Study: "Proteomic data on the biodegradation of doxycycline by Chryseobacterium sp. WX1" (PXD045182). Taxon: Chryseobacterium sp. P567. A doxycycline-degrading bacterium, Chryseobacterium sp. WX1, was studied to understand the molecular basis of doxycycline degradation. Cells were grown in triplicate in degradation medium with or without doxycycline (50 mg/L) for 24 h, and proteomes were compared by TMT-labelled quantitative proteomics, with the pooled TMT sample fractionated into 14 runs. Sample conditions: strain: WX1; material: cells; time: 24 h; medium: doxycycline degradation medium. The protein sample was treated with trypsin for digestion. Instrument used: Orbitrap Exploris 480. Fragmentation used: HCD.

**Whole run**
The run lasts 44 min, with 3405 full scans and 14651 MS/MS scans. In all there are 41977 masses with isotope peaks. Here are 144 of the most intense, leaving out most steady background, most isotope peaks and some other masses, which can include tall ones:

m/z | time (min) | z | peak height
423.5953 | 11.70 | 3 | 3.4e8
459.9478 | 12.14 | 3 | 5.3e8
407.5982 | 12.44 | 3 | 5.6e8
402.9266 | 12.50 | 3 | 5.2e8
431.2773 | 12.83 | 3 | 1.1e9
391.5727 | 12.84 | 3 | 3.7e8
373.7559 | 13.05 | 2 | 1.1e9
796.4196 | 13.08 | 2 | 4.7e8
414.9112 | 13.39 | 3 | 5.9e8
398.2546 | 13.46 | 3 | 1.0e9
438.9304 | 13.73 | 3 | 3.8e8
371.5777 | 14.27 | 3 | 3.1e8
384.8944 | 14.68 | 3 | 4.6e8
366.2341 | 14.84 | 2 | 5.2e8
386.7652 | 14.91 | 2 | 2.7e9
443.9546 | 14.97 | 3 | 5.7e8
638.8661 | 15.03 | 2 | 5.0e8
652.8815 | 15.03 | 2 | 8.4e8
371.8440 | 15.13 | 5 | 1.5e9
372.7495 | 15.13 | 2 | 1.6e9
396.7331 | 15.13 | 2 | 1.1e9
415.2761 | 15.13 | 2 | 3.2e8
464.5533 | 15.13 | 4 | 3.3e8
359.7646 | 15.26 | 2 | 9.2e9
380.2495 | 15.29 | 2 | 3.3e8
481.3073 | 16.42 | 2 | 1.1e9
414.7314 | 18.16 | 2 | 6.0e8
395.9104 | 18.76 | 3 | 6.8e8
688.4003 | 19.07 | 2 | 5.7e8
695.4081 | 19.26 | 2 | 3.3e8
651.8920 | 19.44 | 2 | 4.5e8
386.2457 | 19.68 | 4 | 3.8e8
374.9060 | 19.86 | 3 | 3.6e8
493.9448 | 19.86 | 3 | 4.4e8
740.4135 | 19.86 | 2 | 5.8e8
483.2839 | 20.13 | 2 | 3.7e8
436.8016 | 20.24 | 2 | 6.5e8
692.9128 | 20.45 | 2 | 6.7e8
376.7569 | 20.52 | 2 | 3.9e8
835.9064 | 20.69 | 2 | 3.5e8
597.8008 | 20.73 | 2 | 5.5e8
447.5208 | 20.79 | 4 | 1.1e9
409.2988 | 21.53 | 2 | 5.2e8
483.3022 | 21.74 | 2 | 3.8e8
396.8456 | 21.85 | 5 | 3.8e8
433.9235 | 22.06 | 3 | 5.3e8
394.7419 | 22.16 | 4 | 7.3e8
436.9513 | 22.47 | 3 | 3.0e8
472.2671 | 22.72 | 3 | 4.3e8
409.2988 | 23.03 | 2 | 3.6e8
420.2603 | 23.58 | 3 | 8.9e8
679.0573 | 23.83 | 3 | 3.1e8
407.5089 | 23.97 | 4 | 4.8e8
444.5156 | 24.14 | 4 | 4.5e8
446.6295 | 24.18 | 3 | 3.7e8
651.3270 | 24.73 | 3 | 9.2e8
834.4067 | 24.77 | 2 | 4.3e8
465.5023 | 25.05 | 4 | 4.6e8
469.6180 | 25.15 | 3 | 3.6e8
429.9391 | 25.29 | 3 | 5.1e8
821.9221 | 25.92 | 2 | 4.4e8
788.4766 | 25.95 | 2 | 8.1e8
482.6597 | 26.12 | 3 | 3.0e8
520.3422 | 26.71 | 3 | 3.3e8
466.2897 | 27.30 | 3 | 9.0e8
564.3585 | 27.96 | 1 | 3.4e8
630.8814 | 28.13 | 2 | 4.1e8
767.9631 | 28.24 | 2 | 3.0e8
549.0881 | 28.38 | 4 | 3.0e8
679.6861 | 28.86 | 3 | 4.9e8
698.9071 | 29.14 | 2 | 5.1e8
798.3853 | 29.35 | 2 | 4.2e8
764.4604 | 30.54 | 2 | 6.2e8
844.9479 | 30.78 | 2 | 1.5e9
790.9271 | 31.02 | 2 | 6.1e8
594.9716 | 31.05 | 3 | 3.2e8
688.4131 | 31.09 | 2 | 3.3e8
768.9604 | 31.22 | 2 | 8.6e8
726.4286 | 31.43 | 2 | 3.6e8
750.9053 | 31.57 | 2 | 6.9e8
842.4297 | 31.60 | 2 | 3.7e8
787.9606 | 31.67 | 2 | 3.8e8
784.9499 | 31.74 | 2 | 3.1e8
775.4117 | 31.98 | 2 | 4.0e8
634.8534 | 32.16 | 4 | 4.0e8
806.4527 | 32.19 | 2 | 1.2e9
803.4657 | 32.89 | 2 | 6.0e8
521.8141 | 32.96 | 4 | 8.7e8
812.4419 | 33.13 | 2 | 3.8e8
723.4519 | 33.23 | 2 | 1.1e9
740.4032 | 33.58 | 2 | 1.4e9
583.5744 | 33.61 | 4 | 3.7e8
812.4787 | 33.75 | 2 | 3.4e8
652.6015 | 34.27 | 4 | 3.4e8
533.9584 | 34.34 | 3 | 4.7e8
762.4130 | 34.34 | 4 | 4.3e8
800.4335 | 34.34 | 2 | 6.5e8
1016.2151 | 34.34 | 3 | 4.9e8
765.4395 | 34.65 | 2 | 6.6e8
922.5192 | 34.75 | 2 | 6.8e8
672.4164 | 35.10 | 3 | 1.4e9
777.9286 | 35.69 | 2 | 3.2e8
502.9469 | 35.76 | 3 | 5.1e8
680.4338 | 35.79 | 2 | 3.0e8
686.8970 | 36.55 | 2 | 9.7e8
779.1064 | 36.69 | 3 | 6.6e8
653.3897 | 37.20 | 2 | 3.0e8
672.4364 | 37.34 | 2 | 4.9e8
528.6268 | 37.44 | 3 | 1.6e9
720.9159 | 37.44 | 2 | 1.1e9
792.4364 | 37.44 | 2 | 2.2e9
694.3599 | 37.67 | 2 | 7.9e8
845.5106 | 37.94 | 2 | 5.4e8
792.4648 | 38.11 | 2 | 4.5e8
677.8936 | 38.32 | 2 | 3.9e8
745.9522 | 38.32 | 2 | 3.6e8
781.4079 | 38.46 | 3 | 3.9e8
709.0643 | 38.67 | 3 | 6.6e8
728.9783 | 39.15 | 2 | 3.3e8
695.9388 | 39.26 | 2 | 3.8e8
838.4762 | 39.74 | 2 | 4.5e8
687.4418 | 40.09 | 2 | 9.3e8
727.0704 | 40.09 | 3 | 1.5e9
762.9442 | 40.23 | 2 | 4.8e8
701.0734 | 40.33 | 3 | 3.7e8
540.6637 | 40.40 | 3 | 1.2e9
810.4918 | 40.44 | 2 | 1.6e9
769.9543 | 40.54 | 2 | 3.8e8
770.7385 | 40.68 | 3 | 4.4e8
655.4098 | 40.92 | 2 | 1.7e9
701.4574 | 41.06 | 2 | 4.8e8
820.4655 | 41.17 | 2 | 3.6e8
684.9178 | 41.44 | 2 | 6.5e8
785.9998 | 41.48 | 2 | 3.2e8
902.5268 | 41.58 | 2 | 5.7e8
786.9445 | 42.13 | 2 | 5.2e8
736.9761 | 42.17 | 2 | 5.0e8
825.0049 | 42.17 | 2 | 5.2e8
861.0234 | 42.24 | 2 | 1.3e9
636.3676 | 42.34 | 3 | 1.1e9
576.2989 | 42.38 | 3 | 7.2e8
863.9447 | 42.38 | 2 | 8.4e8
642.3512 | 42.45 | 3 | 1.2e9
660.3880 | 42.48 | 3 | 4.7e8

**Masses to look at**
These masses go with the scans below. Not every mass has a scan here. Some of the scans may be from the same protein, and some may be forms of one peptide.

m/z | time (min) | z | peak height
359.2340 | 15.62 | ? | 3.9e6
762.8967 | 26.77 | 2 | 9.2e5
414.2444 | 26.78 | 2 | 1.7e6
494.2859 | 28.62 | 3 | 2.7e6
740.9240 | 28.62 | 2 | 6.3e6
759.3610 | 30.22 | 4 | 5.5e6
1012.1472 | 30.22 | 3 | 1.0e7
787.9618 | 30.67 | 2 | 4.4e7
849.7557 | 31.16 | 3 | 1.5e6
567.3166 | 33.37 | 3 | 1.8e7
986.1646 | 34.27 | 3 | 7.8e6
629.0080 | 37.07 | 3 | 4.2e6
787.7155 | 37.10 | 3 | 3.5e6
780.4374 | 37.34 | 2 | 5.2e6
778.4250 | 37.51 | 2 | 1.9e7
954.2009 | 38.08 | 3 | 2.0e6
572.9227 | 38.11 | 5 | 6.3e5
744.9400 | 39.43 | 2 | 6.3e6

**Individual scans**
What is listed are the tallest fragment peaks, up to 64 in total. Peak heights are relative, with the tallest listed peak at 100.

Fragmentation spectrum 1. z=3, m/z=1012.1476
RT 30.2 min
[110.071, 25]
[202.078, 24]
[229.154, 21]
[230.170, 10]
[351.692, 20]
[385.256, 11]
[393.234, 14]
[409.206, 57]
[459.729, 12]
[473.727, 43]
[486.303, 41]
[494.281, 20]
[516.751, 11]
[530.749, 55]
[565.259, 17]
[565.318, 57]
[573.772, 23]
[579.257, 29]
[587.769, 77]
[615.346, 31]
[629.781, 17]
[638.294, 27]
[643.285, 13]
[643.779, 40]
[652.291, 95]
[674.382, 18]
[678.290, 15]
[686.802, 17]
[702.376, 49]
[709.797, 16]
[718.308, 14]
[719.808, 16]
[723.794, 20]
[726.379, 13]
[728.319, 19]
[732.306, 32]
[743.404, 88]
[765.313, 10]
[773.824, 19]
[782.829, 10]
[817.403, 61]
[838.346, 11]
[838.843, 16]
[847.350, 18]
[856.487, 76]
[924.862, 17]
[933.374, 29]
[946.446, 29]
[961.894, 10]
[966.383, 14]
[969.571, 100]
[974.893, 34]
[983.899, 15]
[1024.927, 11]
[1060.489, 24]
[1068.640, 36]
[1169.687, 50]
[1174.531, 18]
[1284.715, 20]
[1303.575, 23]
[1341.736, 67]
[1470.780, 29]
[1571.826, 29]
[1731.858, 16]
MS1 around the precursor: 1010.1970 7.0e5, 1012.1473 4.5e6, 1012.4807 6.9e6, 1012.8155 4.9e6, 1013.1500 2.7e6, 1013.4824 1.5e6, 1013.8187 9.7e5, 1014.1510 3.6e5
Annotation: immonium H 110.07, y2 229.15, whole tag 230.17, b4²⁺ 351.69, y3 385.26, b1 393.23, b5²⁺ 409.21, b6²⁺ 473.73, y4 486.30, b2 494.28, b7²⁺ 530.75, b3 565.32, b8-NH3²⁺ 579.26, b8²⁺ 587.77, y5 615.35, b9-H2O²⁺ 643.29, b9-NH3²⁺ 643.78, b9²⁺ 652.29, a4 674.38, b4 702.38, b10-NH3²⁺ 723.79, y6-NH3 726.38, b10²⁺ 732.31, y6 743.40, b11-H2O²⁺ 773.82, b11²⁺ 782.83, b5 817.40, b12-H2O²⁺ 838.35, b12-NH3²⁺ 838.84, b12²⁺ 847.35, y7 856.49, b14-NH3²⁺ 924.86, b14²⁺ 933.37, b6 946.45, y8 969.57, b15-H2O²⁺ 974.89, b15²⁺ 983.90, b16-NH3²⁺ 1024.93, b7 1060.49, y9 1068.64, y10 1169.69, b8 1174.53, y11 1284.72, b9 1303.58, y12 1341.74, y13 1470.78, y14 1571.83, y15 1731.86
Putative peptide: [TMT6plex]-YTAHDENNEC[Carbamidomethyl]TEGDTVLIQETRPL
P(correct): 99%
From: Small ribosomal subunit protein uS17 (rpsQ, A0A1Z3W7D3, Chryseobacterium indologenes)

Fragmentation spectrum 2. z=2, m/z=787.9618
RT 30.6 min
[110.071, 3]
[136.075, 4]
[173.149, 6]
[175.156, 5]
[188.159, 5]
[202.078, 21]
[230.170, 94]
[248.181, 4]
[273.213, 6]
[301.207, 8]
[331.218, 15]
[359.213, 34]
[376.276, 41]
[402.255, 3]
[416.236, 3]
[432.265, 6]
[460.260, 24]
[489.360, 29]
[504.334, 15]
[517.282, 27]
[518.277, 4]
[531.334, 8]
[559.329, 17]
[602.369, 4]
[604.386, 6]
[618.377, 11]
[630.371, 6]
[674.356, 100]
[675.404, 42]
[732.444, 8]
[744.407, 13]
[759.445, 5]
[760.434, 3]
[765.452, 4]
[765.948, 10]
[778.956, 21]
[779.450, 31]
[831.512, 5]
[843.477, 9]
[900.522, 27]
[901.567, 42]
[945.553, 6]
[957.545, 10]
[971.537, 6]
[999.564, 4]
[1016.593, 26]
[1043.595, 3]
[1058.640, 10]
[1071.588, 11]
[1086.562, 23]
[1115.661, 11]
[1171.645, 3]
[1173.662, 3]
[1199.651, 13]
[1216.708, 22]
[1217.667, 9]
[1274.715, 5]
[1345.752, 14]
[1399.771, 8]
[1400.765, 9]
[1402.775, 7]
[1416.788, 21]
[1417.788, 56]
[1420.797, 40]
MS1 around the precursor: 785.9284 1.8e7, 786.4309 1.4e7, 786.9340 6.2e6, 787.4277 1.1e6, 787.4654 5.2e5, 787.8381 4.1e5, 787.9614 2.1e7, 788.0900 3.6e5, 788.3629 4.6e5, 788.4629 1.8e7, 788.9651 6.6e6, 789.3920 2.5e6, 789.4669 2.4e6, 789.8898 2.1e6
Annotation: whole tag 230.17, a1 331.22, b1 359.21, y1 376.28, a2 432.27, b2 460.26, y2 504.33, a3 531.33, b3 559.33, y3 618.38, b4 674.36, y4 675.40, p-H2O²⁺ 778.96, p-NH3²⁺ 779.45, b6 900.52, y6 901.57, b7 957.55, y7-NH3 999.56, y7 1016.59, a8 1043.60, b8 1071.59, y8 1115.66, a9 1171.65, b9 1199.65, y9 1216.71
Putative peptide: [TMT6plex]-ETVDILGNQK[TMT6plex]
P(correct): 99%
From: MBL fold metallo-hydrolase (EU348_13680, A0A411DP71, Chryseobacterium indologenes)

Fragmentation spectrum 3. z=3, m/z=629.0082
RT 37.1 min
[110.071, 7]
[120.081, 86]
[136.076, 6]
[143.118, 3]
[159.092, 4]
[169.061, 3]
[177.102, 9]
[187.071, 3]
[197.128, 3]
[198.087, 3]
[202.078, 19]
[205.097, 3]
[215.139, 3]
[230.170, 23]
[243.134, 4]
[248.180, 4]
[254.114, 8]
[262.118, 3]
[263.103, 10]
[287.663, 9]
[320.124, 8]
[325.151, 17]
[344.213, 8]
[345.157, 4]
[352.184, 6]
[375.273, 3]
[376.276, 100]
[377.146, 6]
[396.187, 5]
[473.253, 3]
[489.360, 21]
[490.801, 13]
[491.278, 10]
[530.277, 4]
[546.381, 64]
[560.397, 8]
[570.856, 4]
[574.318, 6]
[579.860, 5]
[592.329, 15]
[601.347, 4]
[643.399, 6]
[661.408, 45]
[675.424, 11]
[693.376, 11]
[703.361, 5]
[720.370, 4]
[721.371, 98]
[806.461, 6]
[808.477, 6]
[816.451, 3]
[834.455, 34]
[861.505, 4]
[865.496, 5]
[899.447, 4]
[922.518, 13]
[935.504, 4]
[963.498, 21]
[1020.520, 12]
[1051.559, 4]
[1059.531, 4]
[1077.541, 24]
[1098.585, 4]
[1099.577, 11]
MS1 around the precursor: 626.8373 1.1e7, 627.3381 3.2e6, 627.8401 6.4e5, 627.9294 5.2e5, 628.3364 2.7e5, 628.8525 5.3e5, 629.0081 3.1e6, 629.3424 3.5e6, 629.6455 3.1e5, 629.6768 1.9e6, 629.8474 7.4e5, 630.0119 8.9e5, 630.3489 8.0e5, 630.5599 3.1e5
Annotation: immonium F 120.08, int. EG-H2O 169.06, int. GF-CO 177.10, int. EG 187.07, int. GF 205.10, int. EI-CO 215.14, whole tag 230.17, int. EI 243.13, int. GGF 262.12, int. FN[Deamidated] 263.10, int. GFN[Deamidated] 320.12, b1 344.21, y1 376.28, int. GGFN[Deamidated] 377.15, y2 489.36, b2 491.28, y3 546.38, b3-H2O 574.32, b3 592.33, y4-H2O 643.40, y4 661.41, a4 693.38, b4-H2O 703.36, b4 721.37, a5 806.46, y5 808.48, b5-H2O 816.45, b5 834.46, y6 865.50, y7 922.52, a6 935.50, b6 963.50, b7 1020.52, y8 1051.56, b8-H2O 1059.53, b8 1077.54
Putative peptide: [TMT6plex]-NFTEIEGGFN[Deamidated]GIK[TMT6plex]
P(correct): 99%
From: MBL fold metallo-hydrolase (EU348_13680, A0A411DP71, Chryseobacterium indologenes)

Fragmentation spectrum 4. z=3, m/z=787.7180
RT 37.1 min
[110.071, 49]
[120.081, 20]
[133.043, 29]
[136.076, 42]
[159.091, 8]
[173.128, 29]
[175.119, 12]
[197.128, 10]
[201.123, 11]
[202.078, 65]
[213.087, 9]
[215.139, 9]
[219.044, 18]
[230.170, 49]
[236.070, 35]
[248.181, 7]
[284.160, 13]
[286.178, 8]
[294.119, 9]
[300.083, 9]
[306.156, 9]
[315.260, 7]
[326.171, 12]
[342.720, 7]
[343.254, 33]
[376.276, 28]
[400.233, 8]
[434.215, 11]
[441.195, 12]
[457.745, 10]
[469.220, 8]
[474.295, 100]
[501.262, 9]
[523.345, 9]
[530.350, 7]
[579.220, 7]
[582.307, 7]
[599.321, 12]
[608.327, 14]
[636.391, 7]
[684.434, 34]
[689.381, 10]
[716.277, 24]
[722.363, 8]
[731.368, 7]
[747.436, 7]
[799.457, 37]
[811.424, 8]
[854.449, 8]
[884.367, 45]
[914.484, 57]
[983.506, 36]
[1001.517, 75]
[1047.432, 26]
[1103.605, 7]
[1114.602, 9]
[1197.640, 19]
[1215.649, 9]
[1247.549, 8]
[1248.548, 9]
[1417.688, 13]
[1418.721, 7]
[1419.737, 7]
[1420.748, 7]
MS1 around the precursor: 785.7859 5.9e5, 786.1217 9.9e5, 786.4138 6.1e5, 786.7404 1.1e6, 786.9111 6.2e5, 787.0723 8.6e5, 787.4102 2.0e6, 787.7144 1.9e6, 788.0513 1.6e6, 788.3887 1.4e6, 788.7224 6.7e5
Annotation: immonium H 110.07, immonium C(cam) 133.04, immonium Y 136.08, int. SI-CO 173.13, int. IT-H2O 197.13, int. SI 201.12, int. IT 215.14, whole tag 230.17, y2 236.07, int. PAH 306.16, a1 315.26, int. PLD 326.17, b1 343.25, int. PAHGA 434.22, int. PLDD 441.20, int. YPAH 469.22, b2 474.30, y7 579.22, b4 684.43, y8 716.28, b5 799.46, y10 884.37, b6 914.48, b7-H2O 983.51, b7 1001.52, y11 1047.43, b8 1114.60, b9-H2O 1197.64, b9 1215.65, y13 1247.55, y13 M+1 1248.55
Putative peptide: [TMT6plex]-IMPLDDSITVYPAHGAGSAC[Carbamidomethyl]G
P(correct): 99%
From: MBL fold metallo-hydrolase (EU348_13680, A0A411DP71, Chryseobacterium indologenes)

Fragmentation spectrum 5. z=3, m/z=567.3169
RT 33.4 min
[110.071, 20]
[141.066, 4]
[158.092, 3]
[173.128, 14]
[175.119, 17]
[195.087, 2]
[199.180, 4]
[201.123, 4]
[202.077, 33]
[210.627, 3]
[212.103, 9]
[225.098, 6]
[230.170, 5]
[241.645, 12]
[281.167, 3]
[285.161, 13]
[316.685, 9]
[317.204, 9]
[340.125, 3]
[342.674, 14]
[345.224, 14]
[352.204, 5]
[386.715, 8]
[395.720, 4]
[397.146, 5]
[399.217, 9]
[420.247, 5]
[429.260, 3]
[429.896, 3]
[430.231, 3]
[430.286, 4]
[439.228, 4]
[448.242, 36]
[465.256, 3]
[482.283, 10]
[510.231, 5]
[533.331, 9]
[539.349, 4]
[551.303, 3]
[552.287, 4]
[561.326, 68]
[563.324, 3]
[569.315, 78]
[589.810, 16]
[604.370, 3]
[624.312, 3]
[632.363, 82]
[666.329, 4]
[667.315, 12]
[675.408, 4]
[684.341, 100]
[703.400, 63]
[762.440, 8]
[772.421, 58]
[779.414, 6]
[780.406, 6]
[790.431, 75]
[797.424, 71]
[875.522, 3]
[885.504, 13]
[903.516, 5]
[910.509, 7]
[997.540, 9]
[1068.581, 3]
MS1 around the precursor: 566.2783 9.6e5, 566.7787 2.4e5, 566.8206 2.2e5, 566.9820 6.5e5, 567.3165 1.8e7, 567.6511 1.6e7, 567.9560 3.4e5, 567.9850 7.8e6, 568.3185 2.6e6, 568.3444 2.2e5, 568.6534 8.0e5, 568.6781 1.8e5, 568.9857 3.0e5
Annotation: immonium H 110.07, y1-NH3 158.09, int. SI-CO 173.13, y1 175.12, int. HG 195.09, int. SI 201.12, int. SH 225.10, whole tag 230.17, y4²⁺ 241.65, y5²⁺ 285.16, b1 317.20, int. N[Deamidated]SH 340.13, y6²⁺ 342.67, y3 345.22, int. N[Deamidated]SHG 397.15, y7²⁺ 399.22, a2 420.25, b2-H2O 430.23, b2 448.24, y4-NH3 465.26, y4 482.28, a3 533.33, y5-H2O 551.30, y5-NH3 552.29, b3 561.33, y5 569.32, a4 604.37, b4 632.36, y6-H2O 666.33, y6-NH3 667.32, a5 675.41, y6 684.34, b5 703.40, a6 762.44, b6-H2O 772.42, y7-H2O 779.41, y7-NH3 780.41, b6 790.43, y7 797.42, a7 875.52, b7-H2O 885.50, b7 903.52, y8 910.51, y9 997.54, y10 1068.58
Putative peptide: [TMT6plex]-SMIAASILN[Deamidated]SHGIR
P(correct): 99%
From: MBL fold metallo-hydrolase (EU348_13680, A0A411DP71, Chryseobacterium indologenes)

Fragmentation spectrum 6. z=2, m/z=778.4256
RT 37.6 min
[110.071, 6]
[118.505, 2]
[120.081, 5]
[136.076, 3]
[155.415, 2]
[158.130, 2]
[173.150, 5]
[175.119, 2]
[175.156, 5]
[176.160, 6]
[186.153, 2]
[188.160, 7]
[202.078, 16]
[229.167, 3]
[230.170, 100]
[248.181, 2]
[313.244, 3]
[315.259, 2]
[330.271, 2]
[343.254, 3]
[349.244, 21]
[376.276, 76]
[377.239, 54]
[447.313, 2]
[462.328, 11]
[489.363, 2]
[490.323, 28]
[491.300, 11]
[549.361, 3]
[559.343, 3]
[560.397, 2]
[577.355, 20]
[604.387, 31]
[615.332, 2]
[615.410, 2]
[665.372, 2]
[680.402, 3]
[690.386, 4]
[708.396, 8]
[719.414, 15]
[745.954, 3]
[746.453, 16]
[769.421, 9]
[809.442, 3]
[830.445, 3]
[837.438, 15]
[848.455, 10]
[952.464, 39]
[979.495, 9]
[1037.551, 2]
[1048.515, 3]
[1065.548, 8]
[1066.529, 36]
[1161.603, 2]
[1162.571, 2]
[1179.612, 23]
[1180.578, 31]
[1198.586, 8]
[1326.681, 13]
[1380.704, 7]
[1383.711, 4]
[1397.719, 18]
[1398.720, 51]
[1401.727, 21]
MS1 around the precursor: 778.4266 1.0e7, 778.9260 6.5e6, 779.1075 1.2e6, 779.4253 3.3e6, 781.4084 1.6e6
Annotation: immonium F 120.08, whole tag 230.17, a1 349.24, y1 376.28, b1 377.24, a2 462.33, b2 490.32, y2 491.30, a3 549.36, b3-H2O 559.34, b3 577.36, y3 604.39, a4 680.40, b4-H2O 690.39, b4 708.40, y4 719.41, p-H2O²⁺ 769.42, a5 809.44, y5-H2O 830.45, b5 837.44, y5 848.46, b6 952.46, y6 979.50, a7 1037.55, b7-NH3 1048.52, b7 1065.55, y7 1066.53, y8-H2O 1161.60, b8-H2O 1162.57, y8 1179.61, b8 1180.58
Putative peptide: [TMT6plex]-FISMEN[Deamidated]LDK[TMT6plex]
P(correct): 99%
From: Isopentenyl-diphosphate delta-isomerase (EU348_09215, A0A411DLW4, Chryseobacterium indologenes)

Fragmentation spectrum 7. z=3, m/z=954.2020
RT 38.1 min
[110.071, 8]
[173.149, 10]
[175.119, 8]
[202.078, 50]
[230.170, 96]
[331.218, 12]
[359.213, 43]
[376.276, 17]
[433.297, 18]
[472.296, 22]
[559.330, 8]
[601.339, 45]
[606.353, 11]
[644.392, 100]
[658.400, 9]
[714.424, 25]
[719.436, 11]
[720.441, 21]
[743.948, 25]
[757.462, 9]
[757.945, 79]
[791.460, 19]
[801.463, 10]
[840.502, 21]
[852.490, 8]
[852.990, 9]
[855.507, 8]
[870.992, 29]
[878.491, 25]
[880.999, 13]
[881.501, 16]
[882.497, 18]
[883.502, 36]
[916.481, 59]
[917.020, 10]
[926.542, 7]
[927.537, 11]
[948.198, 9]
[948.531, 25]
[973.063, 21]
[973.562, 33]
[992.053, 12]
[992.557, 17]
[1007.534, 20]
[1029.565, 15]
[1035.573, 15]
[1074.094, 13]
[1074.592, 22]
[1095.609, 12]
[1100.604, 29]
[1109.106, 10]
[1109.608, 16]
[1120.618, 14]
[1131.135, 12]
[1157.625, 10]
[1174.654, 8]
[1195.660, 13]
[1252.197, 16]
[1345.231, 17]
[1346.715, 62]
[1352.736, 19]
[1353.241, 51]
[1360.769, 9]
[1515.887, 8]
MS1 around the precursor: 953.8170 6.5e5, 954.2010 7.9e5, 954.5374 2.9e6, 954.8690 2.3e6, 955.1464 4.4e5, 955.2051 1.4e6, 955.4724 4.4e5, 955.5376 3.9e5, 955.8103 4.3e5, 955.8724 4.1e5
Annotation: whole tag 230.17, a1 331.22, b1 359.21, y1 376.28, y2 433.30, b2 472.30, b3 601.34, y4 644.39, b4 714.42, b10²⁺ 757.95, y5 791.46, y11²⁺ 852.49, y11²⁺ M+1 852.99, b12²⁺ 870.99, y6 878.49, y12²⁺ 881.00, y12²⁺ M+1 881.50, b6 916.48, b13²⁺ 927.54, p-H2O³⁺ 948.20, p-NH3³⁺ 948.53, y14²⁺ 973.06, y14²⁺ M+1 973.56, b14²⁺ 992.05, b14²⁺ M+1 992.56, y7 1007.53, b7 1029.57, b15²⁺ 1035.57, y16²⁺ 1074.09, y16²⁺ M+1 1074.59, b8 1100.60, b16²⁺ 1109.11, b16²⁺ M+1 1109.61, y8 1120.62, b9 1157.63, y10 1346.72
Putative peptide: [TMT6plex]-EIEISDLAGK[TMT6plex]PEIESFPNGK[TMT6plex]
P(correct): 99%
From: 5'(3')-deoxyribonucleotidase (EU348_06505, A0A411DKH8, Chryseobacterium indologenes)

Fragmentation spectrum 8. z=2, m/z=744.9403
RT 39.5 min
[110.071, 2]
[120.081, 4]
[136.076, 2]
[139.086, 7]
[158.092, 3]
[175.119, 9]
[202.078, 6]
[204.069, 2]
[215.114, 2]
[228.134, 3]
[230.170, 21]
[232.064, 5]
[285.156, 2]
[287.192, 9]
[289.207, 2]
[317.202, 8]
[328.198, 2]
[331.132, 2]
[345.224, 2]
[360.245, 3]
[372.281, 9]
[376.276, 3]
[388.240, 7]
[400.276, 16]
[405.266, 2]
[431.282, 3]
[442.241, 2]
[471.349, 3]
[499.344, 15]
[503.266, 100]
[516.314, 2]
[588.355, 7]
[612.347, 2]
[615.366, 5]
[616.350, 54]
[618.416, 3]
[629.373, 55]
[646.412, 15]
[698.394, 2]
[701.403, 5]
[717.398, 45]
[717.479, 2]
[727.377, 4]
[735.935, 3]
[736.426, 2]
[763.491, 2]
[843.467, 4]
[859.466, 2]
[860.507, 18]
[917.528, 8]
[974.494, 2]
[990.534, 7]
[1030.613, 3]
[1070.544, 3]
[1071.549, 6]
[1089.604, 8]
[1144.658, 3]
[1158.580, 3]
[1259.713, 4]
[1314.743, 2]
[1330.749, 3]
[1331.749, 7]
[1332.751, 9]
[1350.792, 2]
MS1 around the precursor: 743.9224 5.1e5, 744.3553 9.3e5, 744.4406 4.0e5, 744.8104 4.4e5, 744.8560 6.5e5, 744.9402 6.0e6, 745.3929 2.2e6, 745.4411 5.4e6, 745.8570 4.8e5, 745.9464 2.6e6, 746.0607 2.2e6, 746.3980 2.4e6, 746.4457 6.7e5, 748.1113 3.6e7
Annotation: immonium F 120.08, y1-NH3 158.09, y1 175.12, y2-NH3 215.11, whole tag 230.17, int. GIN 285.16, b1 287.19, y3-NH3 328.20, y3 345.22, a2 372.28, b2 400.28, y4-NH3 442.24, a3 471.35, b3 499.34, y6-NH3 612.35, a4 618.42, y6 629.37, b4 646.41, y7-NH3 727.38, p-H2O²⁺ 735.94, p-NH3²⁺ 736.43, y8 843.47, b6 860.51, b7 917.53, y9 990.53, b8 1030.61, y10 1089.60, b9 1144.66
Putative peptide: [TMT6plex]-GIVFVN[Deamidated]GINLGR
P(correct): 99%
From: Beta-galactosidase (EU348_03995, A0A411DJD6, Chryseobacterium indologenes)

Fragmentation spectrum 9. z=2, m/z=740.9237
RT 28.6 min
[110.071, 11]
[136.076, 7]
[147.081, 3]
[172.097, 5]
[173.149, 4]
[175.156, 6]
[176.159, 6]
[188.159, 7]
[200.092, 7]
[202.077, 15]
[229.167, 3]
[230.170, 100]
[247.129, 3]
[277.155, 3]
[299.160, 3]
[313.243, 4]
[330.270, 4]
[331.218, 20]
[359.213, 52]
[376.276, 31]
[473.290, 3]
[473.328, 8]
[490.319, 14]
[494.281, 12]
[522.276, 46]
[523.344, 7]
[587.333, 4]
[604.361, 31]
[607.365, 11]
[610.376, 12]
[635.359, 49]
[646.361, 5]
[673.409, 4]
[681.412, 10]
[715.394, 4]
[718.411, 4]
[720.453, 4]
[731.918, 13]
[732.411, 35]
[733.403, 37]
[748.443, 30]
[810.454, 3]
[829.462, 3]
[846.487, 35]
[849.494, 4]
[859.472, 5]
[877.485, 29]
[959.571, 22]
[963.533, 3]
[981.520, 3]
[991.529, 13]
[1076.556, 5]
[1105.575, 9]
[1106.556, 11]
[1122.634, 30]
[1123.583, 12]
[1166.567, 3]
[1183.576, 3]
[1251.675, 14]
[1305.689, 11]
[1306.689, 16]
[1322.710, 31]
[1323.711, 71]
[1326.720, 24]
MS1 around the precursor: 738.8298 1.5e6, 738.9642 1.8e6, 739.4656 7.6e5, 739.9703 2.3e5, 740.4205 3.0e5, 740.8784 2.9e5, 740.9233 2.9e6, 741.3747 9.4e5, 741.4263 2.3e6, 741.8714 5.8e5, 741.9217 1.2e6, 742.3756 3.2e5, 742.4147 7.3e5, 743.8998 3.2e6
Annotation: immonium Y 136.08, whole tag 230.17, int. YL 277.16, a1 331.22, b1 359.21, y1 376.28, y2-NH3 473.29, y2 490.32, a2 494.28, b2 522.28, y3-NH3 587.33, y3 604.36, a3 607.37, b3 635.36, y4-H2O 715.39, a4 720.45, p-H2O²⁺ 731.92, p-NH3²⁺ 732.41, y4 733.40, b4 748.44, y5-NH3 829.46, y5 846.49, a5 849.49, b5-H2O 859.47, b5 877.49, y6 959.57, a6 963.53, b6 991.53, b7 1105.58, y7 1122.63
Putative peptide: [TMT6plex]-EYLLENNK[TMT6plex]
P(correct): 99%
From: ATP-binding cassette domain-containing protein (EU348_13405, A0A411DP97, Chryseobacterium indologenes)

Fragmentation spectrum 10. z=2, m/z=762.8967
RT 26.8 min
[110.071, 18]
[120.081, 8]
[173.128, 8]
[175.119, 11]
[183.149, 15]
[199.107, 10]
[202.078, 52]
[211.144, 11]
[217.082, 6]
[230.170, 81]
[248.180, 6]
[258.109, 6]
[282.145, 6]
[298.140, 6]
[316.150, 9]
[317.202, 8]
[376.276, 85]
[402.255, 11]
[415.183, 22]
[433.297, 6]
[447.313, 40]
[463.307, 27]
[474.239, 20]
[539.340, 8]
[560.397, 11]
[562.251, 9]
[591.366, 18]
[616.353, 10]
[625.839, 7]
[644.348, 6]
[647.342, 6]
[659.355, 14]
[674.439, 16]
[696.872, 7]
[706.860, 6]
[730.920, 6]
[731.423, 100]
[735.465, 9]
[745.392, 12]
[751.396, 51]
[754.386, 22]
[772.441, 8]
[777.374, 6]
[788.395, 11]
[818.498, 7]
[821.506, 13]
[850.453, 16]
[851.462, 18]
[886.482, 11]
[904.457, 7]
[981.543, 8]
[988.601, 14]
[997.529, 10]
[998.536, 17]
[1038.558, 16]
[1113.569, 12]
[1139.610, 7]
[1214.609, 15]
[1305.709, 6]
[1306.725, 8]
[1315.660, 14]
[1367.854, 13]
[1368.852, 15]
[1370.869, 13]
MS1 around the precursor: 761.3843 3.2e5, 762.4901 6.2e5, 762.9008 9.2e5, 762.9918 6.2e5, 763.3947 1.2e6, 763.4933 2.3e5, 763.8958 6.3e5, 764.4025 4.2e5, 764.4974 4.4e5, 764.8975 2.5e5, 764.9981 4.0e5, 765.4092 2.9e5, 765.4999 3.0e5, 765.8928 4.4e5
Annotation: immonium F 120.08, a2 183.15, b2 211.14, whole tag 230.17, y1 376.28, int. PTTD 415.18, y2 463.31, int. PTTDF 562.25, y3 591.37, y4 751.40, p-NH3²⁺ 754.39, y6 997.53
Putative peptide: LPTTDFVC[Carbamidomethyl]QSK[TMT6plex]
P(correct): 99%
From: MBL fold metallo-hydrolase (EU348_13680, A0A411DP71, Chryseobacterium indologenes)

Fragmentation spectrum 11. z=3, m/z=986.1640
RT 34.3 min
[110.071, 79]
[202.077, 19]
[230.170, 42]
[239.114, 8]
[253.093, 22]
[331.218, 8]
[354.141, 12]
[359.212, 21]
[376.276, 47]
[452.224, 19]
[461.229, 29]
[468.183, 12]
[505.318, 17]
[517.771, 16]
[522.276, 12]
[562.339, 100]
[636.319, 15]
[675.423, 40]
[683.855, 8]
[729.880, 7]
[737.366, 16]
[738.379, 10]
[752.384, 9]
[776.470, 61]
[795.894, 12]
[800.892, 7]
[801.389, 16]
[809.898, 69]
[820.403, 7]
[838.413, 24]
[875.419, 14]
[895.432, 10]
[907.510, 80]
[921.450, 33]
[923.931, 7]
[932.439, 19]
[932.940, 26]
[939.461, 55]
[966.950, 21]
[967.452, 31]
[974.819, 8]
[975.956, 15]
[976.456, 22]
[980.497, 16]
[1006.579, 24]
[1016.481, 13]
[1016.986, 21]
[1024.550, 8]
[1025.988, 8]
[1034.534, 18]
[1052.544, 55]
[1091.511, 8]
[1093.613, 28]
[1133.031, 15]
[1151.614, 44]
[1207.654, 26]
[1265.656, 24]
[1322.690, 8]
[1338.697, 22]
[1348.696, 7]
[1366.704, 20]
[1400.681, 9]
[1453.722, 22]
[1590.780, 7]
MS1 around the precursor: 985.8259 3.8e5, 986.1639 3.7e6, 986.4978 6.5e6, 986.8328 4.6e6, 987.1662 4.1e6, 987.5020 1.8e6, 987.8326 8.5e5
Annotation: immonium H 110.07, whole tag 230.17, int. TH 239.11, int. HD 253.09, a1 331.22, int. THD 354.14, b1 359.21, y1 376.28, int. VNTH 452.22, int. NTHD 468.18, y2 505.32, b2 522.28, y3 562.34, b3 636.32, y4 675.42, b4 737.37, b11²⁺ 752.38, y5 776.47, y12²⁺ 795.89, b12-H2O²⁺ 800.89, b12-NH3²⁺ 801.39, b12²⁺ 809.90, b5-H2O 820.40, b5 838.41, b13²⁺ 875.42, y6 907.51, b6-H2O 921.45, b14-NH3²⁺ 923.93, b14²⁺ 932.44, b14²⁺ M+1 932.94, b6 939.46, b15-H2O²⁺ 966.95, b15-NH3²⁺ 967.45, b15²⁺ 975.96, b15²⁺ M+1 976.46, p-NH3³⁺ 980.50, y7 1006.58, b16-H2O²⁺ 1016.48, b16-NH3²⁺ 1016.99, a7 1024.55, b7-H2O 1034.53, b7 1052.54, y8 1093.61, b18-NH3²⁺ 1133.03, b8 1151.61, y9 1207.65, b9 1265.66, y10 1338.70, b10-H2O 1348.70, b10 1366.70, y11 1453.72, y12 1590.78
Putative peptide: [TMT6plex]-EYNTTTIVNTHDMNSVMTIGEK[TMT6plex]
P(correct): 99%
From: ATP-binding cassette domain-containing protein (EU348_13405, A0A411DP97, Chryseobacterium indologenes)

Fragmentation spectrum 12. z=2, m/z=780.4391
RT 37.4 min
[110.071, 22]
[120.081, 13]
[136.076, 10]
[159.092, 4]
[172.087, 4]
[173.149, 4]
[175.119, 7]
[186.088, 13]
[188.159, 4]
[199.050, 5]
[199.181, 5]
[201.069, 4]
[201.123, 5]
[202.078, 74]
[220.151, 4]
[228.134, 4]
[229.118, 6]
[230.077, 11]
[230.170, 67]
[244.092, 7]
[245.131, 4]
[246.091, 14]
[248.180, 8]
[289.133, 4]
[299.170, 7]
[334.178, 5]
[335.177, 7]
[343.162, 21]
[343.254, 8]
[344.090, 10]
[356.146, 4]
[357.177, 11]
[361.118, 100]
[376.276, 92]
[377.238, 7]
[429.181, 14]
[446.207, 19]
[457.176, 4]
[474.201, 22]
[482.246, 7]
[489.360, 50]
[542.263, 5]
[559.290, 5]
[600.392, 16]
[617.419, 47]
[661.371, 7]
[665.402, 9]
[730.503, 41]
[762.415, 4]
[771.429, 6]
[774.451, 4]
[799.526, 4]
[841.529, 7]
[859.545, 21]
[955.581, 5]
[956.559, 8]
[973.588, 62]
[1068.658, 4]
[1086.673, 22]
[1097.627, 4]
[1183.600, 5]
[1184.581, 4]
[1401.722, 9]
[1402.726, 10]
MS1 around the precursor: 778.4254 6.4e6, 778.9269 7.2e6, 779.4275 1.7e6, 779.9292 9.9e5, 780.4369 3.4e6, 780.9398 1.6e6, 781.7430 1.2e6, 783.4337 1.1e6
Annotation: int. DL-CO 201.12, int. IN 228.13, int. DL 229.12, int. ND 230.08, whole tag 230.17, int. NE 244.09, b2 246.09, int. NDL 343.16, b3-NH3 344.09, int. INE 357.18, b3 361.12, y1 376.28, a4 446.21, b4-NH3 457.18, b4 474.20, y2 489.36, y3 617.42, y4 730.50, p-H2O²⁺ 771.43, y5-H2O 841.53, y5 859.55, y6-H2O 955.58, y6-NH3 956.56, y6 973.59, y7-H2O 1068.66, y7 1086.67
Putative peptide: MNDLINELQLK[TMT6plex]
P(correct): 99%
From: histidine kinase (EU348_00720, A0A411DHD1, Chryseobacterium indologenes)

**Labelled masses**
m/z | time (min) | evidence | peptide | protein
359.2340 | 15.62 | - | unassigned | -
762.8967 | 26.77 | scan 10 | LPTTDFVC[Carbamidomethyl]QSK[TMT6plex] | MBL fold metallo-hydrolase (A0A411DP71)
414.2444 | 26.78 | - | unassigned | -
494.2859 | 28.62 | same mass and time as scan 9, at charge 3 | [TMT6plex]-EYLLENNK[TMT6plex] | ATP-binding cassette domain-containing protein (A0A411DP97)
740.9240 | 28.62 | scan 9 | [TMT6plex]-EYLLENNK[TMT6plex] | ATP-binding cassette domain-containing protein (A0A411DP97)
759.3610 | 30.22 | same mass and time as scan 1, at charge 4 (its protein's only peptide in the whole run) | [TMT6plex]-YTAHDENNEC[Carbamidomethyl]TEGDTVLIQETRPL | rpsQ (rests on one peptide)
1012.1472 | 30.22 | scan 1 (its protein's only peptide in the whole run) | [TMT6plex]-YTAHDENNEC[Carbamidomethyl]TEGDTVLIQETRPL | rpsQ (rests on one peptide)
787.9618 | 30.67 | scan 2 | [TMT6plex]-ETVDILGNQK[TMT6plex] | MBL fold metallo-hydrolase (A0A411DP71)
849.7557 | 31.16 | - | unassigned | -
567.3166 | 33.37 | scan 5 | [TMT6plex]-SMIAASILN[Deamidated]SHGIR | MBL fold metallo-hydrolase (A0A411DP71)
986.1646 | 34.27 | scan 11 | [TMT6plex]-EYNTTTIVNTHDMNSVMTIGEK[TMT6plex] | ATP-binding cassette domain-containing protein (A0A411DP97)
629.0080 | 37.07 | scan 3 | [TMT6plex]-NFTEIEGGFN[Deamidated]GIK[TMT6plex] | MBL fold metallo-hydrolase (A0A411DP71)
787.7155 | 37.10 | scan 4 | [TMT6plex]-IMPLDDSITVYPAHGAGSAC[Carbamidomethyl]G | MBL fold metallo-hydrolase (A0A411DP71)
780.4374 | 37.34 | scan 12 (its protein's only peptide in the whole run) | MNDLINELQLK[TMT6plex] | histidine kinase (A0A411DHD1) (rests on one peptide)
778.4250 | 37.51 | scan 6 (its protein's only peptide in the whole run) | [TMT6plex]-FISMEN[Deamidated]LDK[TMT6plex] | Isopentenyl-diphosphate delta-isomerase (A0A411DLW4) (rests on one peptide)
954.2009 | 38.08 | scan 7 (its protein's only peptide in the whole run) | [TMT6plex]-EIEISDLAGK[TMT6plex]PEIESFPNGK[TMT6plex] | 5'(3')-deoxyribonucleotidase (A0A411DKH8) (rests on one peptide)
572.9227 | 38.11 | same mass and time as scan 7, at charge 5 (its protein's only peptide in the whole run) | [TMT6plex]-EIEISDLAGK[TMT6plex]PEIESFPNGK[TMT6plex] | 5'(3')-deoxyribonucleotidase (A0A411DKH8) (rests on one peptide)
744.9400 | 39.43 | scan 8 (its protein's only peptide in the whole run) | [TMT6plex]-GIVFVN[Deamidated]GINLGR | Beta-galactosidase (A0A411DJD6) (rests on one peptide)

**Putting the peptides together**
- Scans 2, 3, 4, 5 and 10: 5 peptides of MBL fold metallo-hydrolase (EU348_13680, A0A411DP71, Chryseobacterium indologenes). These scans cover residues 169-189, 195-204, 426-452 and 457-467 of its 469 residues.
- Scans 9 and 11: 2 peptides of ATP-binding cassette domain-containing protein (EU348_13405, A0A411DP97, Chryseobacterium indologenes). These scans cover residues 186-207 and 248-255 of its 271 residues.